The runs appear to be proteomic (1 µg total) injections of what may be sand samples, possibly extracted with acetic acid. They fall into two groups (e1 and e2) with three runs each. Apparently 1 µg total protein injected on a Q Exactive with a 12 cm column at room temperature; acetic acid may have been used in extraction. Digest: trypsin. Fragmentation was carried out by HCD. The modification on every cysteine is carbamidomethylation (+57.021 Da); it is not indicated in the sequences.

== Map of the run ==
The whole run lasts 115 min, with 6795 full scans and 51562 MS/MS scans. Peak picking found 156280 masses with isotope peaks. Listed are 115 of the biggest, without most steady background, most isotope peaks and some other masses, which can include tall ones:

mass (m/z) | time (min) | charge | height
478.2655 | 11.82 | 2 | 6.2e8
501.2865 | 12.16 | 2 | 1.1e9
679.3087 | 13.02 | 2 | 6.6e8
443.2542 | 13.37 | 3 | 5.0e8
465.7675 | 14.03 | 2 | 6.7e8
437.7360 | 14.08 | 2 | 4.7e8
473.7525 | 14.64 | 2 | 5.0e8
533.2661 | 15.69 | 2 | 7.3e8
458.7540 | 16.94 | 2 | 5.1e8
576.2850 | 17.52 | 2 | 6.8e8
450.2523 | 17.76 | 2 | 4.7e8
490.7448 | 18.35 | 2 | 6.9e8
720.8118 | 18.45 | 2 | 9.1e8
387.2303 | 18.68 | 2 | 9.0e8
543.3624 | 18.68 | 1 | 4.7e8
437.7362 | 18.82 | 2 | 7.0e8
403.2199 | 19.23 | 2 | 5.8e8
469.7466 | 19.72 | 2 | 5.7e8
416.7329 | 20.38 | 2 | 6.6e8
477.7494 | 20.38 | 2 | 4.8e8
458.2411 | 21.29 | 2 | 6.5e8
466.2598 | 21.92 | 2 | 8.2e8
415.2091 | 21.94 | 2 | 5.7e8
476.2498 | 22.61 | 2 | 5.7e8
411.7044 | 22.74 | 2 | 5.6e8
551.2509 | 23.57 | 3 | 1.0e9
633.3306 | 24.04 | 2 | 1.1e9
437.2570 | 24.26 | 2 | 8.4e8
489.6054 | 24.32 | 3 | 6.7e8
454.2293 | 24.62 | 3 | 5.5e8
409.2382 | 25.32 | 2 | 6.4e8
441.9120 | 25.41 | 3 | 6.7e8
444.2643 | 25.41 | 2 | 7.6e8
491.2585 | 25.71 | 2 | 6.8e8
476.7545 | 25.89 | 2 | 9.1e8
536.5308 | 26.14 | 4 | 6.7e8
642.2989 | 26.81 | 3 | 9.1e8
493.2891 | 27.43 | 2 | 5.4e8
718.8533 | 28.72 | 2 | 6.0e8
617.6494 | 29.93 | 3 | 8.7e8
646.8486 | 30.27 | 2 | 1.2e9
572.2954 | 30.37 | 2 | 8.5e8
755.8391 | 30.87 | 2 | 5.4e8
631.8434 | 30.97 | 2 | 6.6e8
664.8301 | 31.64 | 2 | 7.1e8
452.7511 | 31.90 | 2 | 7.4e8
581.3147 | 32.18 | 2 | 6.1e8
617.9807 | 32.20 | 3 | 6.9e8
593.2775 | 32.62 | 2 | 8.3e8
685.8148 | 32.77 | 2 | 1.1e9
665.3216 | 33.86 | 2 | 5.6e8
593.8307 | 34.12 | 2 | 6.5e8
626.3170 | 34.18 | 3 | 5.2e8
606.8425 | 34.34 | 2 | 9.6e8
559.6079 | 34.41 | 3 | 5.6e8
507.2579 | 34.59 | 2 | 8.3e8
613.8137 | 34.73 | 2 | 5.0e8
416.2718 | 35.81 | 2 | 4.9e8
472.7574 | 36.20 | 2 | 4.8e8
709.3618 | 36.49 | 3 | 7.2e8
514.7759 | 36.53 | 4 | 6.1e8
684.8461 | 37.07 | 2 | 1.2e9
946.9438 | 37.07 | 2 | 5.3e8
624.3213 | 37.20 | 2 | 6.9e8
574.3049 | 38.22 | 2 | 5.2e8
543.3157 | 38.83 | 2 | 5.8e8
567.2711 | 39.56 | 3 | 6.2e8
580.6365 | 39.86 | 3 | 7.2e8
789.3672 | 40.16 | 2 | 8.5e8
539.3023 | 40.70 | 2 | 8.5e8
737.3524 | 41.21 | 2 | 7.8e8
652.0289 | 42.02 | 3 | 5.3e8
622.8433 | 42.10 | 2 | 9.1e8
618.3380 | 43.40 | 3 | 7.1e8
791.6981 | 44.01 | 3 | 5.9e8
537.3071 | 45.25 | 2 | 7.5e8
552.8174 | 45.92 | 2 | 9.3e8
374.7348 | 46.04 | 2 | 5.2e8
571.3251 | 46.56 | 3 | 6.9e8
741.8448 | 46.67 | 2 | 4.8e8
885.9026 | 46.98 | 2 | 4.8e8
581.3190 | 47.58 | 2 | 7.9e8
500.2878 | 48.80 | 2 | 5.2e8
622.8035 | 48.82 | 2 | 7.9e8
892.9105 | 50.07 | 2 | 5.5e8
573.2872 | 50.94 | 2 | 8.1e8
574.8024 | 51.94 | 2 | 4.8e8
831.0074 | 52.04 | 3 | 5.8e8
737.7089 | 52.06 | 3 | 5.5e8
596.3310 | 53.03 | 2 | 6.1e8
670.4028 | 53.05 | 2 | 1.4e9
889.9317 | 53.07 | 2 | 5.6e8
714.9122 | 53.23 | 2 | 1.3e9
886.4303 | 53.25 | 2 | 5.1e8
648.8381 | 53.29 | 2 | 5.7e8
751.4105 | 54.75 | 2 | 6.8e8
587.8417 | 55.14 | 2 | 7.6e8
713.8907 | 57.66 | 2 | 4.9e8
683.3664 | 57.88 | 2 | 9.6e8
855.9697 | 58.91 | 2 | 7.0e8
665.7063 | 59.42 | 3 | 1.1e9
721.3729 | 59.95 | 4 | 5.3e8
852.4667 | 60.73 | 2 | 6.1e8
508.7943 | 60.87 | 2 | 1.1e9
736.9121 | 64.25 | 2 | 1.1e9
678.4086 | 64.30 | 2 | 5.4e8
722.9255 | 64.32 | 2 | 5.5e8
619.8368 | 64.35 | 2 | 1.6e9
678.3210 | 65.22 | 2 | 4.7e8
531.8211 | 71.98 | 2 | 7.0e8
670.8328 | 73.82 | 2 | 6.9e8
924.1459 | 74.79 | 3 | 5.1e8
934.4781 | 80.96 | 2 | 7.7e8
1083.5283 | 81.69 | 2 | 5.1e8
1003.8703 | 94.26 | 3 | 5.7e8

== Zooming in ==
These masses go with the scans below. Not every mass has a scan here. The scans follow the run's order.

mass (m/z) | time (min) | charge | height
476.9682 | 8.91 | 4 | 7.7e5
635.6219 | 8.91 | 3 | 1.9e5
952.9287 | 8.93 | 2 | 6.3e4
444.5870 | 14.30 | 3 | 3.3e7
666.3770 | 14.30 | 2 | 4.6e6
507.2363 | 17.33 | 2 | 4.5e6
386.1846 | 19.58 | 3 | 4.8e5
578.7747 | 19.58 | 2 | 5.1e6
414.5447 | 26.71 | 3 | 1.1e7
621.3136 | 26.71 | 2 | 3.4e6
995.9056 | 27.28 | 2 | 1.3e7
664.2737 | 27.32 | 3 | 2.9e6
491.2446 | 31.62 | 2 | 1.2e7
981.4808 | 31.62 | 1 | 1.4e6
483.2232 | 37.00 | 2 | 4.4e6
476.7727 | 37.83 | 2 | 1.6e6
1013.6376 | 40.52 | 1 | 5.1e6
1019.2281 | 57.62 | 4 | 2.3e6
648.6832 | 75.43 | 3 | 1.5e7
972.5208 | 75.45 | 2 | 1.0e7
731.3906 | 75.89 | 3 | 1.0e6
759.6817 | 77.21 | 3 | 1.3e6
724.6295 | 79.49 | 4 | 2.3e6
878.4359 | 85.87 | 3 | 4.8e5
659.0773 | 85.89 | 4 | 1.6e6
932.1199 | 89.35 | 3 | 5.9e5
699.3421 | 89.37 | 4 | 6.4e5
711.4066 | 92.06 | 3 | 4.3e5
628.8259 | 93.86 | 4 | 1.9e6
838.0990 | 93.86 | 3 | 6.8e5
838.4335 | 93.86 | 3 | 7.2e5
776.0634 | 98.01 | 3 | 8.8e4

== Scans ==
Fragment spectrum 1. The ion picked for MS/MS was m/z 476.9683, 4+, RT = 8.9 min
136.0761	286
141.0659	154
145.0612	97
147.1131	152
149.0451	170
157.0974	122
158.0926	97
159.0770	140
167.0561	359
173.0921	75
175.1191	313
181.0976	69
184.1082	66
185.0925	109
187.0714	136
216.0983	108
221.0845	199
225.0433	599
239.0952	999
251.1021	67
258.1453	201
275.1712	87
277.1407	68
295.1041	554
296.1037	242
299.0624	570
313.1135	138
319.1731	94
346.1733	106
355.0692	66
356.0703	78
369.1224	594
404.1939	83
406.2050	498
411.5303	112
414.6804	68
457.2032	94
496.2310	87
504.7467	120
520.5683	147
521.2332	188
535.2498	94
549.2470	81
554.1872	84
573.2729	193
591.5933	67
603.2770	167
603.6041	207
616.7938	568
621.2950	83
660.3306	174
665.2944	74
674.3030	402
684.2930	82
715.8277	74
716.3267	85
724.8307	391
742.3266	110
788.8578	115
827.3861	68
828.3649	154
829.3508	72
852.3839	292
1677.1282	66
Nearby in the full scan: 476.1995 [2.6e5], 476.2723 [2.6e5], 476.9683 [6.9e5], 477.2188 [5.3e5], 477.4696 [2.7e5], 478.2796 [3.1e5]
Match: PSGSQTDSHRPAYDSSGR, probability 99%
Marked peaks:
imm Y	136.0761
a2+	157.0974
y1-NH3+	158.0926
y1+	175.1191
b2+	185.0925
y3+	319.1731
y4+	406.2050
y11+++	411.5303
b5+	457.2032
y9-NH3++	496.2310
y9++	504.7467
y5+	521.2332
y10++	573.2729
y17+++	603.2770
y11++	616.7938
y12-H2O++	665.2944
y12++	674.3030
y6+	684.2930
y13-H2O++	715.8277
y13-H2O++ isotope	716.3267
y13++	724.8307
y14++	788.8578
b16-H2O++	828.3649
y8+	852.3839

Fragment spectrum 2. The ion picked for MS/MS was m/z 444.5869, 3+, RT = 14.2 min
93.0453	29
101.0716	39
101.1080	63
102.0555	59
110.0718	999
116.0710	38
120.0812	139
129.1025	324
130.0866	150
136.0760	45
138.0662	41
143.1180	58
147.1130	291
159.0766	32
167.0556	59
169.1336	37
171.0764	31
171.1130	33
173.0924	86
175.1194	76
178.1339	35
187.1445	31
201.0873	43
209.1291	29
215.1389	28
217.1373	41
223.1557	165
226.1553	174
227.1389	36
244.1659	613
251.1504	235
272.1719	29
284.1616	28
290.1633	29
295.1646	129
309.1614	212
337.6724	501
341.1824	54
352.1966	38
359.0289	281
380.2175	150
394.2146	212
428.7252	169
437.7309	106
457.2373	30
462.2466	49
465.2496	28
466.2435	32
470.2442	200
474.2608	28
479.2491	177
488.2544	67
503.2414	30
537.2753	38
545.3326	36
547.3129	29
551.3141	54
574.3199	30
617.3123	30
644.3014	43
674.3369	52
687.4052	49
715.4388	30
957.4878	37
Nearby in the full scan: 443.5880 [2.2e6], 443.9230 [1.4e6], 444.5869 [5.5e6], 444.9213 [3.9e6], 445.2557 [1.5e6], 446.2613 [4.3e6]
Match: HLTQHGISTIPK, probability 99%
Marked peaks:
imm Q	101.0716
imm K	101.1080
imm H	110.0718
y1-H2O+	129.1025
y1-NH3+	130.0866
GI-CO internal	143.1180
y1+	147.1130
GI internal	171.1130
LT-CO internal	187.1445
LT internal	215.1389
a2+	223.1557
y2-H2O+	226.1553
y2-NH3+	227.1389
y2+	244.1659
b2+	251.1504
b5++	309.1614
b6++	337.6724
b3+	352.1966
b7++	394.2146
b8-H2O++	428.7252
b8++	437.7309
b4-H2O+	462.2466
b9-H2O++	479.2491
b9++	488.2544
y5+	545.3326
b5+	617.3123
b6+	674.3369
y7+	715.4388
b9-H2O+	957.4878

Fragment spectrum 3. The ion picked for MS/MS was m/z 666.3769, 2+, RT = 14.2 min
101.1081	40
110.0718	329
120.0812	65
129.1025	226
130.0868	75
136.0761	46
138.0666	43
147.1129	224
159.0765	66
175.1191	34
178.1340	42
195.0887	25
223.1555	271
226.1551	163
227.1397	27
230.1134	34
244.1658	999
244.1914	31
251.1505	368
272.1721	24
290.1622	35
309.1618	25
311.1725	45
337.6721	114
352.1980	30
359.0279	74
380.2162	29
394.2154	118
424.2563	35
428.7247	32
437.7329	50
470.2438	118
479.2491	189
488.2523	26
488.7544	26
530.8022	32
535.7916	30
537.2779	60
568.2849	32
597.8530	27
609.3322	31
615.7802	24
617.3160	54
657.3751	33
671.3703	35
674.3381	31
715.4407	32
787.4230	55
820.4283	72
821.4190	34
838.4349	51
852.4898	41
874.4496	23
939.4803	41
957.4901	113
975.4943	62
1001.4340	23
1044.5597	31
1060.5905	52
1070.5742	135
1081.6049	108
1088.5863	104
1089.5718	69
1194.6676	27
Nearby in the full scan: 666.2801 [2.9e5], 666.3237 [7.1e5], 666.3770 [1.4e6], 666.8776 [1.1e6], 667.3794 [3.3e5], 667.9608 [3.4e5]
The same neutral mass as scan 2, in a different charge state and at about the same time. Shared peaks include that scan's b6+, b6++, b7++, b8++, b9++, y1+, y2+ and y7+.
Match: HLTQHGISTIPK, probability 99%
Marked peaks:
imm K	101.1081
imm H	110.0718
y1-H2O+	129.1025
y1-NH3+	130.0868
y1+	147.1129
HG internal	195.0887
a2+	223.1555
y2-H2O+	226.1551
y2-NH3+	227.1397
TQ internal	230.1134
y2+	244.1658
b2+	251.1505
b6++	337.6721
b3+	352.1980
b7++	394.2154
b8-H2O++	428.7247
b8++	437.7329
b9-H2O++	479.2491
b9++	488.2523
b9++ isotope	488.7544
b10-H2O++	535.7916
y11++	597.8530
b5+	617.3160
precursor-H2O++	657.3751
b6+	674.3381
y7+	715.4407
b7+	787.4230
y8+	852.4898
b8+	874.4496
b9-H2O+	957.4901
b9+	975.4943
a10+	1060.5905
b10-H2O+	1070.5742
y10+	1081.6049
b10+	1088.5863
y11+	1194.6676

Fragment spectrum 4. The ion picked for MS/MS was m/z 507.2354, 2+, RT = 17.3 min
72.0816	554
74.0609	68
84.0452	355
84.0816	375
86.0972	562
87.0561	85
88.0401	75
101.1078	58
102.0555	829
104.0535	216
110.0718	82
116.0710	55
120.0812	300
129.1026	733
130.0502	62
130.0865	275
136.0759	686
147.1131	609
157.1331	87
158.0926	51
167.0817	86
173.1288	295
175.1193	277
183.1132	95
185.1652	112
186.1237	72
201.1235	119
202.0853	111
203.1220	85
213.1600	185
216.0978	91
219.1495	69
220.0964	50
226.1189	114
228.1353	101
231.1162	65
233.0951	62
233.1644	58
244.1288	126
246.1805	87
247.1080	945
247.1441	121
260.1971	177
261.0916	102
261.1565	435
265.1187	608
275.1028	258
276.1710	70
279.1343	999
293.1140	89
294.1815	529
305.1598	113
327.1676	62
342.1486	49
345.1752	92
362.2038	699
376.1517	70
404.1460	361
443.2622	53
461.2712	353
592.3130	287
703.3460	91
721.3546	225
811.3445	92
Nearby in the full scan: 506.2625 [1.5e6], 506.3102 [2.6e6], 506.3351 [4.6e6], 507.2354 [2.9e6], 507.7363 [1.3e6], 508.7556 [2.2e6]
Match: EYEMVTNK, probability 99%
Marked peaks:
imm V	72.0816
imm T	74.0609
imm E-H2O	84.0452
imm K-NH3	84.0816
imm N	87.0561
imm K	101.1078
a1+	102.0555
imm M	104.0535
y1-H2O+	129.1026
y1-NH3+	130.0865
imm Y	136.0759
y1+	147.1131
VT-CO internal	173.1288
VT-H2O internal	183.1132
VT internal	201.1235
MV-CO internal	203.1220
TN internal	216.0978
MV internal	231.1162
EM-CO internal	233.0951
y2-NH3+	244.1288
EM internal	261.0916
y2+	261.1565
a2+	265.1187
b2-H2O+	275.1028
b2+	293.1140
y3-NH3+	345.1752
y3+	362.2038
b3-H2O+	404.1460
y4-H2O+	443.2622
y4+	461.2712
y5+	592.3130
y6-H2O+	703.3460
y6+	721.3546

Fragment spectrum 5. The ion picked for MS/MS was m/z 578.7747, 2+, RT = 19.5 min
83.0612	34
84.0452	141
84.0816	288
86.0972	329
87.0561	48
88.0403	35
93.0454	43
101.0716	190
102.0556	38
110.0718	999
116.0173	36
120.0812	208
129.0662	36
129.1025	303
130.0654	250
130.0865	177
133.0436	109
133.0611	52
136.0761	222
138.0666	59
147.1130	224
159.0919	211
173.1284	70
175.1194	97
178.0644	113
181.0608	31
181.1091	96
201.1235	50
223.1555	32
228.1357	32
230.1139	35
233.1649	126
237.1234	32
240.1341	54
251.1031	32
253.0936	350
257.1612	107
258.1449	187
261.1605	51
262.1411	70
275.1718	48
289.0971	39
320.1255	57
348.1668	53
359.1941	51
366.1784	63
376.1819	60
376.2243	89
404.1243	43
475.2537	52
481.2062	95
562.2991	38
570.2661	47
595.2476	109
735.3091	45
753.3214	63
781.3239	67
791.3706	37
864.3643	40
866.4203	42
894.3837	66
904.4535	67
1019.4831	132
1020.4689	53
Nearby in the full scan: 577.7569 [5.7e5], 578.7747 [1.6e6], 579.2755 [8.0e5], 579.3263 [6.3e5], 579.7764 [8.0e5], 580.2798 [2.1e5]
Match: HDIDNWTQK, probability 99%
Marked peaks:
imm Q-NH3	84.0452
imm K-NH3	84.0816
imm L/I	86.0972
imm N	87.0561
imm D	88.0403
imm Q	101.0716
imm H	110.0718
y1-H2O+	129.1025
y1-NH3+	130.0865
y1+	147.1130
imm W	159.0919
TQ internal	230.1139
b2+	253.0936
y2-H2O+	257.1612
y2-NH3+	258.1449
y2+	275.1718
b3-H2O+	348.1668
y3-NH3+	359.1941
b3+	366.1784
b4+	481.2062
y4+	562.2991
precursor-NH3++	570.2661
b5+	595.2476
b6+	781.3239
y6+	791.3706
b7-H2O+	864.3643
y7+	904.4535
y8+	1019.4831

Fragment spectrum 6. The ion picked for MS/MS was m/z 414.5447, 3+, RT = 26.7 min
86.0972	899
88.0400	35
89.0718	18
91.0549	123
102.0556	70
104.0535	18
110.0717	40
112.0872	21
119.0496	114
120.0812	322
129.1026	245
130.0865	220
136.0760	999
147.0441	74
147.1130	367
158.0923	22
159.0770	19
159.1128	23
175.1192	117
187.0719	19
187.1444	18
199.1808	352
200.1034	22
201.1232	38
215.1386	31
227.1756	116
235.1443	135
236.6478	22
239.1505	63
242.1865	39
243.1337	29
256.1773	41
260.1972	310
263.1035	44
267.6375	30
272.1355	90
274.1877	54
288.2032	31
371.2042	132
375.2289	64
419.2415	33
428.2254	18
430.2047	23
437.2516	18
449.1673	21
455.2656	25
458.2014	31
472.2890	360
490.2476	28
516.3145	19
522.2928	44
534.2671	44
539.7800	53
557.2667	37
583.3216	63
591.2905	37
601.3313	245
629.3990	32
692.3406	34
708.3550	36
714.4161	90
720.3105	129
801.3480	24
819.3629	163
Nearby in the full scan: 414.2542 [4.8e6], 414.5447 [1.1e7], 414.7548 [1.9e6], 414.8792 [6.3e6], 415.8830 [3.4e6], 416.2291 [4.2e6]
Match: YVRN[+0.9840]GEFDIK, probability 99%
Marked peaks:
imm L/I	86.0972
imm D	88.0400
imm E	102.0556
imm R-NH3	112.0872
imm F	120.0812
y1-H2O+	129.1026
y1-NH3+	130.0865
imm Y	136.0760
y1+	147.1130
GE-CO internal	159.0770
GE internal	187.0719
a2+	235.1443
y2-H2O+	242.1865
VR internal	256.1773
y2+	260.1972
FD internal	263.1035
b4++	267.6375
RN[+0.9840] internal	272.1355
VRN[+0.9840] internal	371.2042
y3+	375.2289
b3+	419.2415
VRN[+0.9840]G internal	428.2254
N[+0.9840]GEF internal	449.1673
RN[+0.9840]GE internal	458.2014
y8++	490.2476
y4+	522.2928
b4+	534.2671
y9++	539.7800
b5+	591.2905
y6+	708.3550

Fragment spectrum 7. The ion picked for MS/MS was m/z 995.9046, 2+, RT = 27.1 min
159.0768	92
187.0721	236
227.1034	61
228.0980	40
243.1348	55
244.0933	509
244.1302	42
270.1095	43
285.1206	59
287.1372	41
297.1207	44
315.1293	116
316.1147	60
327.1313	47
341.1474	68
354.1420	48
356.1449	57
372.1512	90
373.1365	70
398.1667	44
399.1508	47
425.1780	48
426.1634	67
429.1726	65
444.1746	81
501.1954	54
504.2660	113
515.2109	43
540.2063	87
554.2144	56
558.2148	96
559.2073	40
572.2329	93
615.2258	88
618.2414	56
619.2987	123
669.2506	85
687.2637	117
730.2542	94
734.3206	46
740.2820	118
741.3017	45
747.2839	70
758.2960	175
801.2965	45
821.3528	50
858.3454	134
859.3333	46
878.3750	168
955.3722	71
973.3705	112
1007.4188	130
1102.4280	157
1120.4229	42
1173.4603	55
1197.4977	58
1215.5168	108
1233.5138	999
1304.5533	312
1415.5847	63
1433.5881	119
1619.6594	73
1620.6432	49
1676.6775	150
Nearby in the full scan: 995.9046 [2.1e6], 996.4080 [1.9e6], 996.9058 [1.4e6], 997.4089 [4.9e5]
Match: DAGAGGEEAPEEGSDDKDEL, probability 99%
Marked peaks:
a2+	159.0768
b2+	187.0721
PE internal	227.1034
y2-H2O+	243.1348
b3+	244.0933
DK internal	244.1302
a4+	287.1372
b4-H2O+	297.1207
b4+	315.1293
GEE internal	316.1147
b5-H2O+	354.1420
PEE internal	356.1449
b5+	372.1512
GGEE internal	373.1365
b6+	429.1726
y4+	504.2660
b7-H2O+	540.2063
b7+	558.2148
PEEGSD internal	615.2258
y5+	619.2987
b8-H2O+	669.2506
b8+	687.2637
y6+	734.3206
b9-H2O+	740.2820
b9+	758.2960
y7+	821.3528
y8+	878.3750
y9+	1007.4188
y11+	1233.5138
y12+	1304.5533
y13-H2O+	1415.5847
y13+	1433.5881
y15+	1619.6594
y16+	1676.6775

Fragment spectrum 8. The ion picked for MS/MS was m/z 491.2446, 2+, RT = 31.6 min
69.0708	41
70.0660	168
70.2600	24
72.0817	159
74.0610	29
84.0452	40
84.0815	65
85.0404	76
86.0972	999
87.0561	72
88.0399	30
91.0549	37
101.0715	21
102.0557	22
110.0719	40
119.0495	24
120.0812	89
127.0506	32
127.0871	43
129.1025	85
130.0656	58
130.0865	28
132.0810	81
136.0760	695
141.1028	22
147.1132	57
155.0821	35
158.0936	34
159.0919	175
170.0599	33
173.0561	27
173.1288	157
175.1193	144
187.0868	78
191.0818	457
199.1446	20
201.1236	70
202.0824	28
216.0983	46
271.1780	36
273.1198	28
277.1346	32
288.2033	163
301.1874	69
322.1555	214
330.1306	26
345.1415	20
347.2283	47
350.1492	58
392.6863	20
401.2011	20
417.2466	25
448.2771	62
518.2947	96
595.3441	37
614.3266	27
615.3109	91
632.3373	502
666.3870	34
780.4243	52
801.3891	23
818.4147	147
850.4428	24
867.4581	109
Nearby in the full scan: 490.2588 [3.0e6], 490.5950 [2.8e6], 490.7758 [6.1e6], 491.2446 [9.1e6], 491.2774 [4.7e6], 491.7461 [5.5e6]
Match: YWNTELR, probability 99%
Marked peaks:
imm T	74.0610
imm E-H2O	84.0452
imm L/I	86.0972
imm N	87.0561
imm E	102.0557
imm Y	136.0760
y1-NH3+	158.0936
imm W	159.0919
y1+	175.1193
NT internal	216.0983
y2-NH3+	271.1780
y2+	288.2033
a2+	322.1555
NTE internal	345.1415
b2+	350.1492
y6-NH3++	401.2011
y3+	417.2466
y4+	518.2947
y5-H2O+	614.3266
y5-NH3+	615.3109
y5+	632.3373
y6-NH3+	801.3891
y6+	818.4147

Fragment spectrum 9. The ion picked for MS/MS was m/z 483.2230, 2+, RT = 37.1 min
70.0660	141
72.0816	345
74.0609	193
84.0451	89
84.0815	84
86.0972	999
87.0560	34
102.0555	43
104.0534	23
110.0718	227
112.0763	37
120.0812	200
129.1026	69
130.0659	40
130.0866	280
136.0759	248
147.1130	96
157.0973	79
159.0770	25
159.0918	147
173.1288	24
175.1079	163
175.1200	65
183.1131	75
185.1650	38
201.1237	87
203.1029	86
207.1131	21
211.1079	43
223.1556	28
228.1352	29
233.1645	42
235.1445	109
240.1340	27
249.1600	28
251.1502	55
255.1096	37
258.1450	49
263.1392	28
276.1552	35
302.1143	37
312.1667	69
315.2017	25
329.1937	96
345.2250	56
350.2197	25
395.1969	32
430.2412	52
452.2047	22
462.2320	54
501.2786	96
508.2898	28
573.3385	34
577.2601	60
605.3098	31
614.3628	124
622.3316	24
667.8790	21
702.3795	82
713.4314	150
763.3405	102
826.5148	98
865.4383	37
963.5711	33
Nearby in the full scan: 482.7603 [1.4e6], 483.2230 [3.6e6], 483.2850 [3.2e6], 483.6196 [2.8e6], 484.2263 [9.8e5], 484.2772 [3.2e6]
Match: TTWDWEK, probability 99%
Marked peaks:
a1+	74.0609
imm E-H2O	84.0451
imm K-NH3	84.0815
imm E	102.0555
y1-H2O+	129.1026
y1-NH3+	130.0866
y1+	147.1130
imm W	159.0918
a2+	175.1079
b2+	203.1029
y2-H2O+	258.1450
y2+	276.1552
y3+	462.2320
y4+	577.2601
y5+	763.3405
Looks chimeric with: LNGTVHLVIATPGR (3+), giving y1+ 175.1200, b2+ 228.1352, y3+ 329.1937, y4+ 430.2412, y5+ 501.2786, y6+ 614.3628, b6+ 622.3316, y7+ 713.4314, y8+ 826.5148, y9+ 963.5711

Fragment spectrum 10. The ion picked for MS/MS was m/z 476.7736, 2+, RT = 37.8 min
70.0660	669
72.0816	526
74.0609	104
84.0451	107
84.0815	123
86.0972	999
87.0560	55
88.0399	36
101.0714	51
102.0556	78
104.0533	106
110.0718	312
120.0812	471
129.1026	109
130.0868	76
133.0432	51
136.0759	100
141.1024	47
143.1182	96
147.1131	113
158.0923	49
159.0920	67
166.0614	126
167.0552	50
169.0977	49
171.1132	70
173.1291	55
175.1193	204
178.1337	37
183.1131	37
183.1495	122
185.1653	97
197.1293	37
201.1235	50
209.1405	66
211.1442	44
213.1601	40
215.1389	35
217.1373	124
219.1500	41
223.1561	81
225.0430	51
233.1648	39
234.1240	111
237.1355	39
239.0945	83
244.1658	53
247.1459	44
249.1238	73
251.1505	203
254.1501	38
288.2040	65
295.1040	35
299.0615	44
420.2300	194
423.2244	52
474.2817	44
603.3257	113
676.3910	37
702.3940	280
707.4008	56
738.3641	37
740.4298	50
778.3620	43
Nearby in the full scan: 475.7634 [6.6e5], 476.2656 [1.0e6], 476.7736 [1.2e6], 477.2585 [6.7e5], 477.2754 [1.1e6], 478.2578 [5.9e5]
Match: LHVEWLR, probability 99%
Marked peaks:
imm V	72.0816
imm E-H2O	84.0451
imm L/I	86.0972
imm E	102.0556
imm H	110.0718
y1-NH3+	158.0923
imm W	159.0920
y1+	175.1193
HV-CO internal	209.1405
a2+	223.1561
HV internal	237.1355
b2+	251.1505
y2+	288.2040
y6++	420.2300
y3+	474.2817
y4+	603.3257
y5+	702.3940

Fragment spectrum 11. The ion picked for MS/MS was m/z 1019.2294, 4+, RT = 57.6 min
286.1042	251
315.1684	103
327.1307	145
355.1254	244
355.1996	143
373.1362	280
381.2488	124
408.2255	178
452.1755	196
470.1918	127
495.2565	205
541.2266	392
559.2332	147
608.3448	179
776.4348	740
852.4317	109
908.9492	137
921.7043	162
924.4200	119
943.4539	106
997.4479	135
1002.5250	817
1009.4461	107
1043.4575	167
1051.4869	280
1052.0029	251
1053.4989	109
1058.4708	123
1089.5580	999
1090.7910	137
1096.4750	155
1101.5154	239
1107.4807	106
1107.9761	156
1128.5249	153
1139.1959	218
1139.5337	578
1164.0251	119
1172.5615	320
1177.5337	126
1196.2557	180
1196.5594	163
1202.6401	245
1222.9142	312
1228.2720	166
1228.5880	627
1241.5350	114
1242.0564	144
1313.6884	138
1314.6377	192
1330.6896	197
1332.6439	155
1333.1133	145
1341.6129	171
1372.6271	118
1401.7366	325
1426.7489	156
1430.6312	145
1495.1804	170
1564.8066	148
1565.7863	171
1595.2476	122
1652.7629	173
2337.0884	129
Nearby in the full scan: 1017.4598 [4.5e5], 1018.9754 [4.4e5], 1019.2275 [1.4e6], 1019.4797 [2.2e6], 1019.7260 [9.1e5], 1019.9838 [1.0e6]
Match: ESSSPAVINSIEDHDQYVGNDN[+0.9840]HYAQISPEPALSNFK, probability 55%; alternatively ESSSPAVINSIEDHDQYVGNDNHYAQISPEPALSNFK selected as M+1, probability 25%; alternatively ESSSPAVINSIEDHDQYVGN[+0.9840]DNHYAQISPEPALSNFK, probability 10%
Marked peaks, assuming the first:
b3-H2O+	286.1042
INS internal	315.1684
SPAV internal	355.1996
b4-H2O+	373.1362
PAVI internal	381.2488
y3+	408.2255
b5-H2O+	470.1918
y4+	495.2565
b6-H2O+	541.2266
b6+	559.2332
y5+	608.3448
y7+	776.4348
y16++	908.9492
y34++++	943.4539
y9+	1002.5250
y19++	1052.0029
y10+	1089.5580
y20++	1101.5154
y30+++	1139.5337
y31+++	1172.5615
b12-H2O+	1196.5594
y11+	1202.6401
y33+++	1228.5880
y12-NH3+	1313.6884
y12+	1330.6896
y13+	1401.7366
y25++	1430.6312
y26++	1495.1804
y14+	1564.8066
y28++	1595.2476

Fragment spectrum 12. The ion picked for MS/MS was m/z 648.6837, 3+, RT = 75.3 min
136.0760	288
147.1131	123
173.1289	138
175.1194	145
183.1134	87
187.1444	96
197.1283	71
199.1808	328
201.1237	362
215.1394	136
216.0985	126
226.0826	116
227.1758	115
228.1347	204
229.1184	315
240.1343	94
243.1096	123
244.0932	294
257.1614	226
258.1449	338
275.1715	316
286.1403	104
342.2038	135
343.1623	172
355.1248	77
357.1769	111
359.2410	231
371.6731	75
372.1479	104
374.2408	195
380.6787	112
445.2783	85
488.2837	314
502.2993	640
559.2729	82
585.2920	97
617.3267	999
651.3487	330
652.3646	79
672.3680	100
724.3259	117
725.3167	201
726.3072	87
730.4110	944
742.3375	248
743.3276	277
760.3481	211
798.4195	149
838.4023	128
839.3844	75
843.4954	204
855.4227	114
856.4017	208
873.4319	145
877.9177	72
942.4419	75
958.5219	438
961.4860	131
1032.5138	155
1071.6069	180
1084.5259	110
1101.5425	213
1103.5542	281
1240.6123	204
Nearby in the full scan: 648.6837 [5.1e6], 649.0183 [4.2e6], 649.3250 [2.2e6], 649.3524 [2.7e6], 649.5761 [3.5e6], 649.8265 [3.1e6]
Match: ITENTNSLLDILDGAVQK, probability 99%
Marked peaks:
y1+	147.1131
SL-CO internal	173.1289
SL-H2O internal	183.1134
a2+	187.1444
b2-H2O+	197.1283
SL internal	201.1237
b2+	215.1394
NT internal	216.0985
EN-H2O internal	226.0826
VQ internal	228.1347
LD internal	229.1184
EN internal	244.0932
y2-H2O+	257.1614
y2-NH3+	258.1449
y2+	275.1715
LDG internal	286.1403
LLD internal	342.2038
DGAV internal	343.1623
LDGA internal	357.1769
y3+	374.2408
y4+	445.2783
y5+	502.2993
b5+	559.2729
y6+	617.3267
y7+	730.4110
b7-H2O+	742.3375
b7-NH3+	743.3276
b7+	760.3481
y8+	843.4954
b8-H2O+	855.4227
b8-NH3+	856.4017
b8+	873.4319
y9+	958.5219
y10+	1071.6069
b10-NH3+	1084.5259
b10+	1101.5425
Looks chimeric with: LLNQELEFETHHAAYFYEAIR (4+), giving y1+ 175.1194, b2+ 227.1758, y3+ 359.2410, y4+ 488.2837, y5+ 651.3487, y6+ 798.4195, y7+ 961.4860, y8+ 1032.5138, y9+ 1103.5542, y10+ 1240.6123

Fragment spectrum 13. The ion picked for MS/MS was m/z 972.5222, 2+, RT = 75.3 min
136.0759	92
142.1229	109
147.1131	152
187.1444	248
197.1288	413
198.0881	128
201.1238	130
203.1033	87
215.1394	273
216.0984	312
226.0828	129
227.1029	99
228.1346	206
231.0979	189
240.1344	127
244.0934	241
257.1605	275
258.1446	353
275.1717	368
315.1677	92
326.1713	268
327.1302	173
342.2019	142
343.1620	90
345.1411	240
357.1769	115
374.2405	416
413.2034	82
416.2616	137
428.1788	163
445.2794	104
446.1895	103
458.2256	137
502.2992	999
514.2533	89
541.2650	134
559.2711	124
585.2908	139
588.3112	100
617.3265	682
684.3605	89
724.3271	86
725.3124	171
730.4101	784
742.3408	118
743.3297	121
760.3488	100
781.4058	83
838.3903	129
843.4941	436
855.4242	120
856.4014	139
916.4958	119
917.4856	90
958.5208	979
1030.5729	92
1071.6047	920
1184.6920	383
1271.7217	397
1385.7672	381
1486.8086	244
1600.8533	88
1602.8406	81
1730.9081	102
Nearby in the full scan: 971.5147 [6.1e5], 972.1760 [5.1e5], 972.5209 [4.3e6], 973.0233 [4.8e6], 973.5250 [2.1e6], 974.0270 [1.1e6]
The same neutral mass as scan 12, at another charge and at about the same time. The peaks in common include scan 12's y3+, y4+, y5+, y6+, y7+, y8+, y9+ and y10+.
Match: ITENTNSLLDILDGAVQK, probability 99%
Marked peaks:
y1+	147.1131
a2+	187.1444
b2-H2O+	197.1288
NT-H2O internal	198.0881
SL internal	201.1238
TE-CO internal	203.1033
b2+	215.1394
NT internal	216.0984
EN-H2O internal	226.0828
VQ internal	228.1346
TE internal	231.0979
EN internal	244.0934
y2-H2O+	257.1605
y2-NH3+	258.1446
y2+	275.1717
NSL internal	315.1677
b3-H2O+	326.1713
TEN-H2O internal	327.1302
LLD internal	342.2019
DGAV internal	343.1620
TEN internal	345.1411
LDGA internal	357.1769
y3+	374.2405
y4+	445.2794
TENT internal	446.1895
b4+	458.2256
y5+	502.2992
b5-H2O+	541.2650
b5+	559.2711
y6+	617.3265
y7+	730.4101
b7-H2O+	742.3408
b7+	760.3488
y8+	843.4941
b8-H2O+	855.4242
b8-NH3+	856.4014
y9+	958.5208
y10+	1071.6047
y11+	1184.6920
y12+	1271.7217
y13+	1385.7672
y14+	1486.8086
y15+	1600.8533

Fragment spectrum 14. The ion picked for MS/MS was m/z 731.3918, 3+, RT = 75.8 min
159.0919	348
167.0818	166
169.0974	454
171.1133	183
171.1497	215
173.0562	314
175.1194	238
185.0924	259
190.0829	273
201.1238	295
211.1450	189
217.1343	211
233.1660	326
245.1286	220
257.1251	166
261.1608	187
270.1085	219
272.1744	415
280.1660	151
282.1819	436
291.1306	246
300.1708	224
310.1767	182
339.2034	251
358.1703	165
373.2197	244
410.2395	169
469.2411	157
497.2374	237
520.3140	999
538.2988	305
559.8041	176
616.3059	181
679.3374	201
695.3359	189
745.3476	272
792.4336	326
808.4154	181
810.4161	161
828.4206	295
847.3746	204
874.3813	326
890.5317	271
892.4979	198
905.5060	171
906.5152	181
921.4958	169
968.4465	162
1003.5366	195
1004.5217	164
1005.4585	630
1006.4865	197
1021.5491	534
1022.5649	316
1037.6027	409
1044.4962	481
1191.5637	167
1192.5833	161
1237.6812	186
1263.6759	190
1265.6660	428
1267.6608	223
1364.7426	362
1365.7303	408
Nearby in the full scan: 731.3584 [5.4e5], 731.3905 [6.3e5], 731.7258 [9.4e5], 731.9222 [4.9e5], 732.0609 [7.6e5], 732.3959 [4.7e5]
Match: LWQLLHTEPFVPALGAQTGN, probability 90%
Marked peaks:
imm W	159.0919
y2-NH3+	173.0562
y2+	190.0829
GAQ internal	257.1251
a2+	272.1744
PAL internal	282.1819
y3+	291.1306
b2+	300.1708
PALG internal	339.2034
GAQT internal	358.1703
PALGA internal	410.2395
PALGAQ internal	538.2988
b9++	559.8041
y9-H2O+	810.4161
y9+	828.4206
b7+	892.4979
b8-H2O+	1003.5366
b8-NH3+	1004.5217
b8+	1021.5491
a10+	1237.6812
b10+	1265.6660
b11+	1364.7426

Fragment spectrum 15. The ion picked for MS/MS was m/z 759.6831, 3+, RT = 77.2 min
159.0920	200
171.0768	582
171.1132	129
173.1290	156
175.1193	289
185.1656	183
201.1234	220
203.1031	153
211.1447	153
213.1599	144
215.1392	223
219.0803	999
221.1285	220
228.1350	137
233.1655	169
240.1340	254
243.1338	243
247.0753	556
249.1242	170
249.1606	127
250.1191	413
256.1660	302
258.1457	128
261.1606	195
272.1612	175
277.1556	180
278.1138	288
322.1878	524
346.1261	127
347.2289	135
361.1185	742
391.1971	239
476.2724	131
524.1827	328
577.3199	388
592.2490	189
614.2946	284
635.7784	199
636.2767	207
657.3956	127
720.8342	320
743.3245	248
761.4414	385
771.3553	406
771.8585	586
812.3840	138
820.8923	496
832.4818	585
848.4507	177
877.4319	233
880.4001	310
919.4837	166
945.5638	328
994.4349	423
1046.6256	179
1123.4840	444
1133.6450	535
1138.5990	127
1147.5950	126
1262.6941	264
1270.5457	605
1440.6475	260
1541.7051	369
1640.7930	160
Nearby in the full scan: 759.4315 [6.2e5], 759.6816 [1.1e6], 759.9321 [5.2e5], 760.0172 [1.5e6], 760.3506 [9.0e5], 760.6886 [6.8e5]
Match: DMNYIVTGLFENHEYEFR, probability 99%
Marked peaks:
GL internal	171.1132
VT-CO internal	173.1290
y1+	175.1193
IV-CO internal	185.1656
VT internal	201.1234
IV internal	213.1599
a2+	219.0803
LF-CO internal	233.1655
VTG-H2O internal	240.1340
b2+	247.0753
YI-CO internal	249.1606
NY-CO internal	250.1191
VTG internal	258.1457
LF internal	261.1606
TGL internal	272.1612
YI internal	277.1556
NY internal	278.1138
y2+	322.1878
b3+	361.1185
NYI internal	391.1971
b4+	524.1827
y4+	614.2946
y9++	635.7784
y9++ isotope	636.2767
y11++	720.8342
y12++	771.3553
y12++ isotope	771.8585
y13-NH3++	812.3840
y13++	820.8923
y14++	877.4319
y6+	880.4001
y7+	994.4349
y8+	1123.4840
y9+	1270.5457
y11+	1440.6475
y12+	1541.7051

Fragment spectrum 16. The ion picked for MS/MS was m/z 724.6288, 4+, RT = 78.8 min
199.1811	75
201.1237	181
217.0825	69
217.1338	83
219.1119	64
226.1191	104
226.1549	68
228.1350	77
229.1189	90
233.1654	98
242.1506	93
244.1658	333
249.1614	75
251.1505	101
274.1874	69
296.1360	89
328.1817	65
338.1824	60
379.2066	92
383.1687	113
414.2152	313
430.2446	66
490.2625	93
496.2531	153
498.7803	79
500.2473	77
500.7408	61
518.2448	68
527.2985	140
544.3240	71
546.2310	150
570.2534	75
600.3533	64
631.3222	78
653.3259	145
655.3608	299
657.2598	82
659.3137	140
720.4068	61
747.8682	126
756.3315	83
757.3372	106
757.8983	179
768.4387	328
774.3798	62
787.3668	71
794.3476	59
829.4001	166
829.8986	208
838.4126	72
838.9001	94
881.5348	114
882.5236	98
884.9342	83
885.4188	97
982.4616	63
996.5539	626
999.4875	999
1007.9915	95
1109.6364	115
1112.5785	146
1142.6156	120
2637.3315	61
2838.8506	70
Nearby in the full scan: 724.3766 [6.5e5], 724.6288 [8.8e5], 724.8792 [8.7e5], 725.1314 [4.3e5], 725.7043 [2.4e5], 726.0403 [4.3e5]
Match: unidentified
Several fragments fit a peptide of similar m/z: YIHLQLIDIQYSASHIPQSEQWPK (4+), giving y2+ 244.1658, b3+ 414.2152, y3+ 430.2446, b4+ 527.2985, b5+ 655.3608, b6+ 768.4387, y6+ 774.3798, b8+ 996.5539, y8+ 999.4875, b9+ 1109.6364, y9+ 1112.5785

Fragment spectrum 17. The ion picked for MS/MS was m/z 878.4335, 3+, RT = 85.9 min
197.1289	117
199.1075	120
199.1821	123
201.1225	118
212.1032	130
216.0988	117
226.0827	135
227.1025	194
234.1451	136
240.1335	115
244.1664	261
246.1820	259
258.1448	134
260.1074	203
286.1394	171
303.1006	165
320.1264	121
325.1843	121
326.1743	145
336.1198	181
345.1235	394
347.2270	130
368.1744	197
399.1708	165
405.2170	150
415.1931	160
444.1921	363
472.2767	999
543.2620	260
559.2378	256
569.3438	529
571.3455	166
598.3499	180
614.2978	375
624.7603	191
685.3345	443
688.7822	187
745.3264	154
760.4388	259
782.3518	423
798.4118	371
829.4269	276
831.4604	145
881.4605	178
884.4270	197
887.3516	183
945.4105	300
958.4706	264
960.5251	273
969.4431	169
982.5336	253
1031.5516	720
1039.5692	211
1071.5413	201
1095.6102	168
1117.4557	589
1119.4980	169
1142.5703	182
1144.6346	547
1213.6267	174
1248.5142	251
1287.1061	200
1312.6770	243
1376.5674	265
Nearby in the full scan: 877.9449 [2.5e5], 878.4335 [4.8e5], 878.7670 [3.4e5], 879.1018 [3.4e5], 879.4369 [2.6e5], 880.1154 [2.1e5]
Match: MVHN[+0.9840]GIEYGDMQLIAEAYHLLSK, probability 90%
Marked peaks:
y2+	234.1451
N[+0.9840]GI internal	286.1394
YGD internal	336.1198
y3+	347.2270
b3+	368.1744
b10++	559.2378
b11++	624.7603
b12++	688.7822
b13++	745.3264
y6+	760.4388
b7+	782.3518
y7+	831.4604
b8+	945.4105
y8+	960.5251
y9+	1031.5516
b10+	1117.4557
y10+	1144.6346
b11+	1248.5142
b12+	1376.5674

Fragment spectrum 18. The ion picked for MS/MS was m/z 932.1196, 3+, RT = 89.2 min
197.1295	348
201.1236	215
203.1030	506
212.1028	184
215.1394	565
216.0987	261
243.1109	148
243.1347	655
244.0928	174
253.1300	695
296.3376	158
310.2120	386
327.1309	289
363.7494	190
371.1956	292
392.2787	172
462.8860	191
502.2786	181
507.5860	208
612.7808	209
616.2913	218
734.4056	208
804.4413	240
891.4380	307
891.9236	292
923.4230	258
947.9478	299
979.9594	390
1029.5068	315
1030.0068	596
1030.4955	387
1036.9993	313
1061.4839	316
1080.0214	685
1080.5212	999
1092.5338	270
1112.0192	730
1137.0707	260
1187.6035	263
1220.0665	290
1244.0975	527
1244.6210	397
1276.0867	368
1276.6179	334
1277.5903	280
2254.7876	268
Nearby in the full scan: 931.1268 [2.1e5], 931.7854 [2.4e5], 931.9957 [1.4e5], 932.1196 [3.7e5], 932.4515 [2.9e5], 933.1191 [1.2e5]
Match: IENTLTYIVTELDEM[+15.9949]EREEFFR selected as M+1, probability 60%; alternatively something else, probability 40%
Marked peaks:
a2+	215.1394
b2+	243.1347
y14++	923.4230
y15++	979.9594
y16++	1061.4839
y17-CH4SO++	1080.0214
y17-CH4SO++ isotope	1080.5212
y17++	1112.0192
y20-CH4SO++	1244.0975
y20++	1276.0867

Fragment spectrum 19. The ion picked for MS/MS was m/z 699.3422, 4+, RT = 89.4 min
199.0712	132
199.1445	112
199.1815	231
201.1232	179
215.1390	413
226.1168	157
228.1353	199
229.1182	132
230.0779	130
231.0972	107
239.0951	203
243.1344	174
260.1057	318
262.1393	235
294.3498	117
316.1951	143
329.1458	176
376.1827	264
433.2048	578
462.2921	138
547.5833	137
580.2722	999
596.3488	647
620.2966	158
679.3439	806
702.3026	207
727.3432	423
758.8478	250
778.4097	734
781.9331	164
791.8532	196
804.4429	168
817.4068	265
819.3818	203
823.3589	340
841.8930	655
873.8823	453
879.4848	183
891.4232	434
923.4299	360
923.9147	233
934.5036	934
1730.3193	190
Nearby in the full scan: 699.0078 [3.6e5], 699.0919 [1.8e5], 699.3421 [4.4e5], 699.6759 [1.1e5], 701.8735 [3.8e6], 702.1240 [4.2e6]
Match: IENTLTYIVTELDEM[+15.9949]EREEFFR selected as M+1, probability 90%
Marked peaks:
a2+	215.1390
b2+	243.1344
y8++	580.2722
y10++	702.3026
y5+	727.3432
y11++	758.8478
b7-H2O+	817.4068
y12++	823.3589
y13-CH4SO++	841.8930
y13++	873.8823
y14-CH4SO++	891.4232
y14++	923.4299

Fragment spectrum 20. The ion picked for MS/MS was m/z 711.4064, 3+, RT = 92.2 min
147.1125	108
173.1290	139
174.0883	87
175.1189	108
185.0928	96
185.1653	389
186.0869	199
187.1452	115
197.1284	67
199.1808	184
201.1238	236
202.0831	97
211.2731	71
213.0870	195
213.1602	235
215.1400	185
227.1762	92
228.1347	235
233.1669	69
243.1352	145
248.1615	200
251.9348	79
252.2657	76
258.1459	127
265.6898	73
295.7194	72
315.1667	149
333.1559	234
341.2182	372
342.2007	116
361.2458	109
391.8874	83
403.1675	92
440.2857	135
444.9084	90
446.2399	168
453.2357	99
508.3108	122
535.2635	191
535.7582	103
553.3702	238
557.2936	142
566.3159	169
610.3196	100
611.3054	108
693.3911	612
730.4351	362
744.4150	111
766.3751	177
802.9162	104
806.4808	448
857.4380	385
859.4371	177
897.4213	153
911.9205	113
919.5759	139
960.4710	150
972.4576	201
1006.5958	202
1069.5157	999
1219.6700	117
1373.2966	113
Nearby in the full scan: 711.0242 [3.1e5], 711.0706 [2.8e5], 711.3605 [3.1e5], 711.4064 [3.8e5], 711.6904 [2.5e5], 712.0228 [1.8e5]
Match: VIINLLESNESLIGQFLTK selected as M+1, probability 95%
Marked peaks:
y1+	147.1125
a2+	185.1653
b2+	213.1602
y2+	248.1615
GQF internal	333.1559
IIN internal	341.2182
y3+	361.2458
b4+	440.2857
IGQF internal	446.2399
y4+	508.3108
b5+	553.3702
y6+	693.3911
y7+	806.4808
y8+	919.5759
y9+	1006.5958

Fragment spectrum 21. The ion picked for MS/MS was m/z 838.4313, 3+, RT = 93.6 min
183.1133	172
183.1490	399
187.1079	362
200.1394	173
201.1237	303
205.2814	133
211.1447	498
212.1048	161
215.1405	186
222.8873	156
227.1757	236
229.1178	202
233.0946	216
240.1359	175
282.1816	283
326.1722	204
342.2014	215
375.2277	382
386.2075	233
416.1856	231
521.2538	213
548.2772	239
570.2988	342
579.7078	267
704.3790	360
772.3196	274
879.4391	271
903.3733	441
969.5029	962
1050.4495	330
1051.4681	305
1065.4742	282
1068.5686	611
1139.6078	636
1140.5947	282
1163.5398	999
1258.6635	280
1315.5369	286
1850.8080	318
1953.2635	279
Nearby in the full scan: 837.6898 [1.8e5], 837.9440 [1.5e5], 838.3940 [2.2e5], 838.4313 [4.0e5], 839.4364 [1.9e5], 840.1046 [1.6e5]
Match: DVFSWHMFLPIAVGTAEHVLDK selected as M+1, probability 90%
Marked peaks:
LP-CO internal	183.1490
a2+	187.1079
LD-CO internal	201.1237
LP internal	211.1447
LD internal	229.1178
PIA internal	282.1816
y3+	375.2277
y11++	570.2988
b7+	903.3733
y9+	969.5029
b8+	1050.4495
y10+	1068.5686
y11+	1139.6078
y20-H2O++	1140.5947
b9+	1163.5398

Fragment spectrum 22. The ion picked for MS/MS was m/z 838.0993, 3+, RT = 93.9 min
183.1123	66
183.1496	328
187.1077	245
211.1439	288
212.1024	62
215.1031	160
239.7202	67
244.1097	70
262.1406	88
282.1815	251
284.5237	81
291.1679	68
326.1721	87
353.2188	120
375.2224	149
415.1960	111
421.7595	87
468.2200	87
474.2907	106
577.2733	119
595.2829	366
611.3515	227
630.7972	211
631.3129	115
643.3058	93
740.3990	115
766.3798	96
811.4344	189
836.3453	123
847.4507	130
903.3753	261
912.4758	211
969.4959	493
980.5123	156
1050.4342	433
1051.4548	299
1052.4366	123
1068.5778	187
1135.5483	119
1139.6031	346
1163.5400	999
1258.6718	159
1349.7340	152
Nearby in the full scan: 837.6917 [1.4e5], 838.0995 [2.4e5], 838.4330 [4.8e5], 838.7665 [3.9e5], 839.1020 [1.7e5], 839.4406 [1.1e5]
Match: DVFSWHMFLPIAVGTAEHVLDK, probability 99%
Marked peaks:
LP-CO internal	183.1496
a2+	187.1077
LP internal	211.1439
b2+	215.1031
y2+	262.1406
PIA internal	282.1815
y3+	375.2224
y4+	474.2907
y5+	611.3515
b10++	630.7972
y6+	740.3990
y7+	811.4344
b7+	903.3753
y8+	912.4758
y9+	969.4959
b8+	1050.4342
y10+	1068.5778
y11+	1139.6031
b9+	1163.5400
y13+	1349.7340

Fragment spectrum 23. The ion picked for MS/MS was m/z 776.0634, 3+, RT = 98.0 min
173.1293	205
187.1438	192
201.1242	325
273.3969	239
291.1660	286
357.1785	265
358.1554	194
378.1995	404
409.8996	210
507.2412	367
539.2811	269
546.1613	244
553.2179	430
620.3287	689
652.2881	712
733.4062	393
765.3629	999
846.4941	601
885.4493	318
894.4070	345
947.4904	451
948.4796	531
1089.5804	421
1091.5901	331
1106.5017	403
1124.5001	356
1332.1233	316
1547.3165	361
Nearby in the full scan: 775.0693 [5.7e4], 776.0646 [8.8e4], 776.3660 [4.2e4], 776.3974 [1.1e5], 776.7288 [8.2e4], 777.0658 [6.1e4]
Match: HWNDVIEETIDQLLLESGSK, probability 90%
Marked peaks:
y3+	291.1660
IDQ internal	357.1785
y4+	378.1995
y5+	507.2412
b4+	553.2179
y6+	620.3287
b5+	652.2881
y7+	733.4062
b6+	765.3629
y8+	846.4941
b7+	894.4070
y10+	1089.5804
b9-H2O+	1106.5017
b9+	1124.5001

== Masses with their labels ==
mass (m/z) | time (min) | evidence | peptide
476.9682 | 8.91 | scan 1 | PSGSQTDSHRPAYDSSGR
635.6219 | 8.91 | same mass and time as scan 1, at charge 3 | PSGSQTDSHRPAYDSSGR
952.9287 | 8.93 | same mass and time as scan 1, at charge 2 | PSGSQTDSHRPAYDSSGR
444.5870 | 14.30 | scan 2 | HLTQHGISTIPK
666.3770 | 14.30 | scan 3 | HLTQHGISTIPK
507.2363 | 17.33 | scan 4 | EYEMVTNK
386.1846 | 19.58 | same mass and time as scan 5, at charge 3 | HDIDNWTQK
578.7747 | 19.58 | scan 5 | HDIDNWTQK
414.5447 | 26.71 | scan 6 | YVRN[+0.9840]GEFDIK
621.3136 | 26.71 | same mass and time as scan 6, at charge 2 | YVRN[+0.9840]GEFDIK
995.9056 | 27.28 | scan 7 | DAGAGGEEAPEEGSDDKDEL
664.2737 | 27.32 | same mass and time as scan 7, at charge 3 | DAGAGGEEAPEEGSDDKDEL
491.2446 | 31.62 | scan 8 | YWNTELR
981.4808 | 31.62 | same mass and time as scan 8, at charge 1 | YWNTELR
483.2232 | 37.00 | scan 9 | TTWDWEK
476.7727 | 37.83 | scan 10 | LHVEWLR
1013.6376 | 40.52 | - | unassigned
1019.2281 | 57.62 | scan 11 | ESSSPAVINSIEDHDQYVGNDN[+0.9840]HYAQISPEPALSNFK (modification uncertain)
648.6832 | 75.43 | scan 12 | ITENTNSLLDILDGAVQK
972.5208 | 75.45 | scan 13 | ITENTNSLLDILDGAVQK
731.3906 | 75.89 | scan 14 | LWQLLHTEPFVPALGAQTGN
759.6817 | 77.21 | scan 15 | DMNYIVTGLFENHEYEFR
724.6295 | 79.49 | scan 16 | unassigned
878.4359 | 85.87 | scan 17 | MVHN[+0.9840]GIEYGDMQLIAEAYHLLSK
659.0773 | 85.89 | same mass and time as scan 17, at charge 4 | MVHN[+0.9840]GIEYGDMQLIAEAYHLLSK
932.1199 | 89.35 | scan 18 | IENTLTYIVTELDEM[+15.9949]EREEFFR selected as M+1 (uncertain)
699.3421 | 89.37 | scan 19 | IENTLTYIVTELDEM[+15.9949]EREEFFR selected as M+1
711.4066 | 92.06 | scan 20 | VIINLLESNESLIGQFLTK selected as M+1
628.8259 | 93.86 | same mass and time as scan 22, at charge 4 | DVFSWHMFLPIAVGTAEHVLDK
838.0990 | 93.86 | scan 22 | DVFSWHMFLPIAVGTAEHVLDK
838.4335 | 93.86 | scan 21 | DVFSWHMFLPIAVGTAEHVLDK selected as M+1
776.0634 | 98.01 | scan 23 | HWNDVIEETIDQLLLESGSK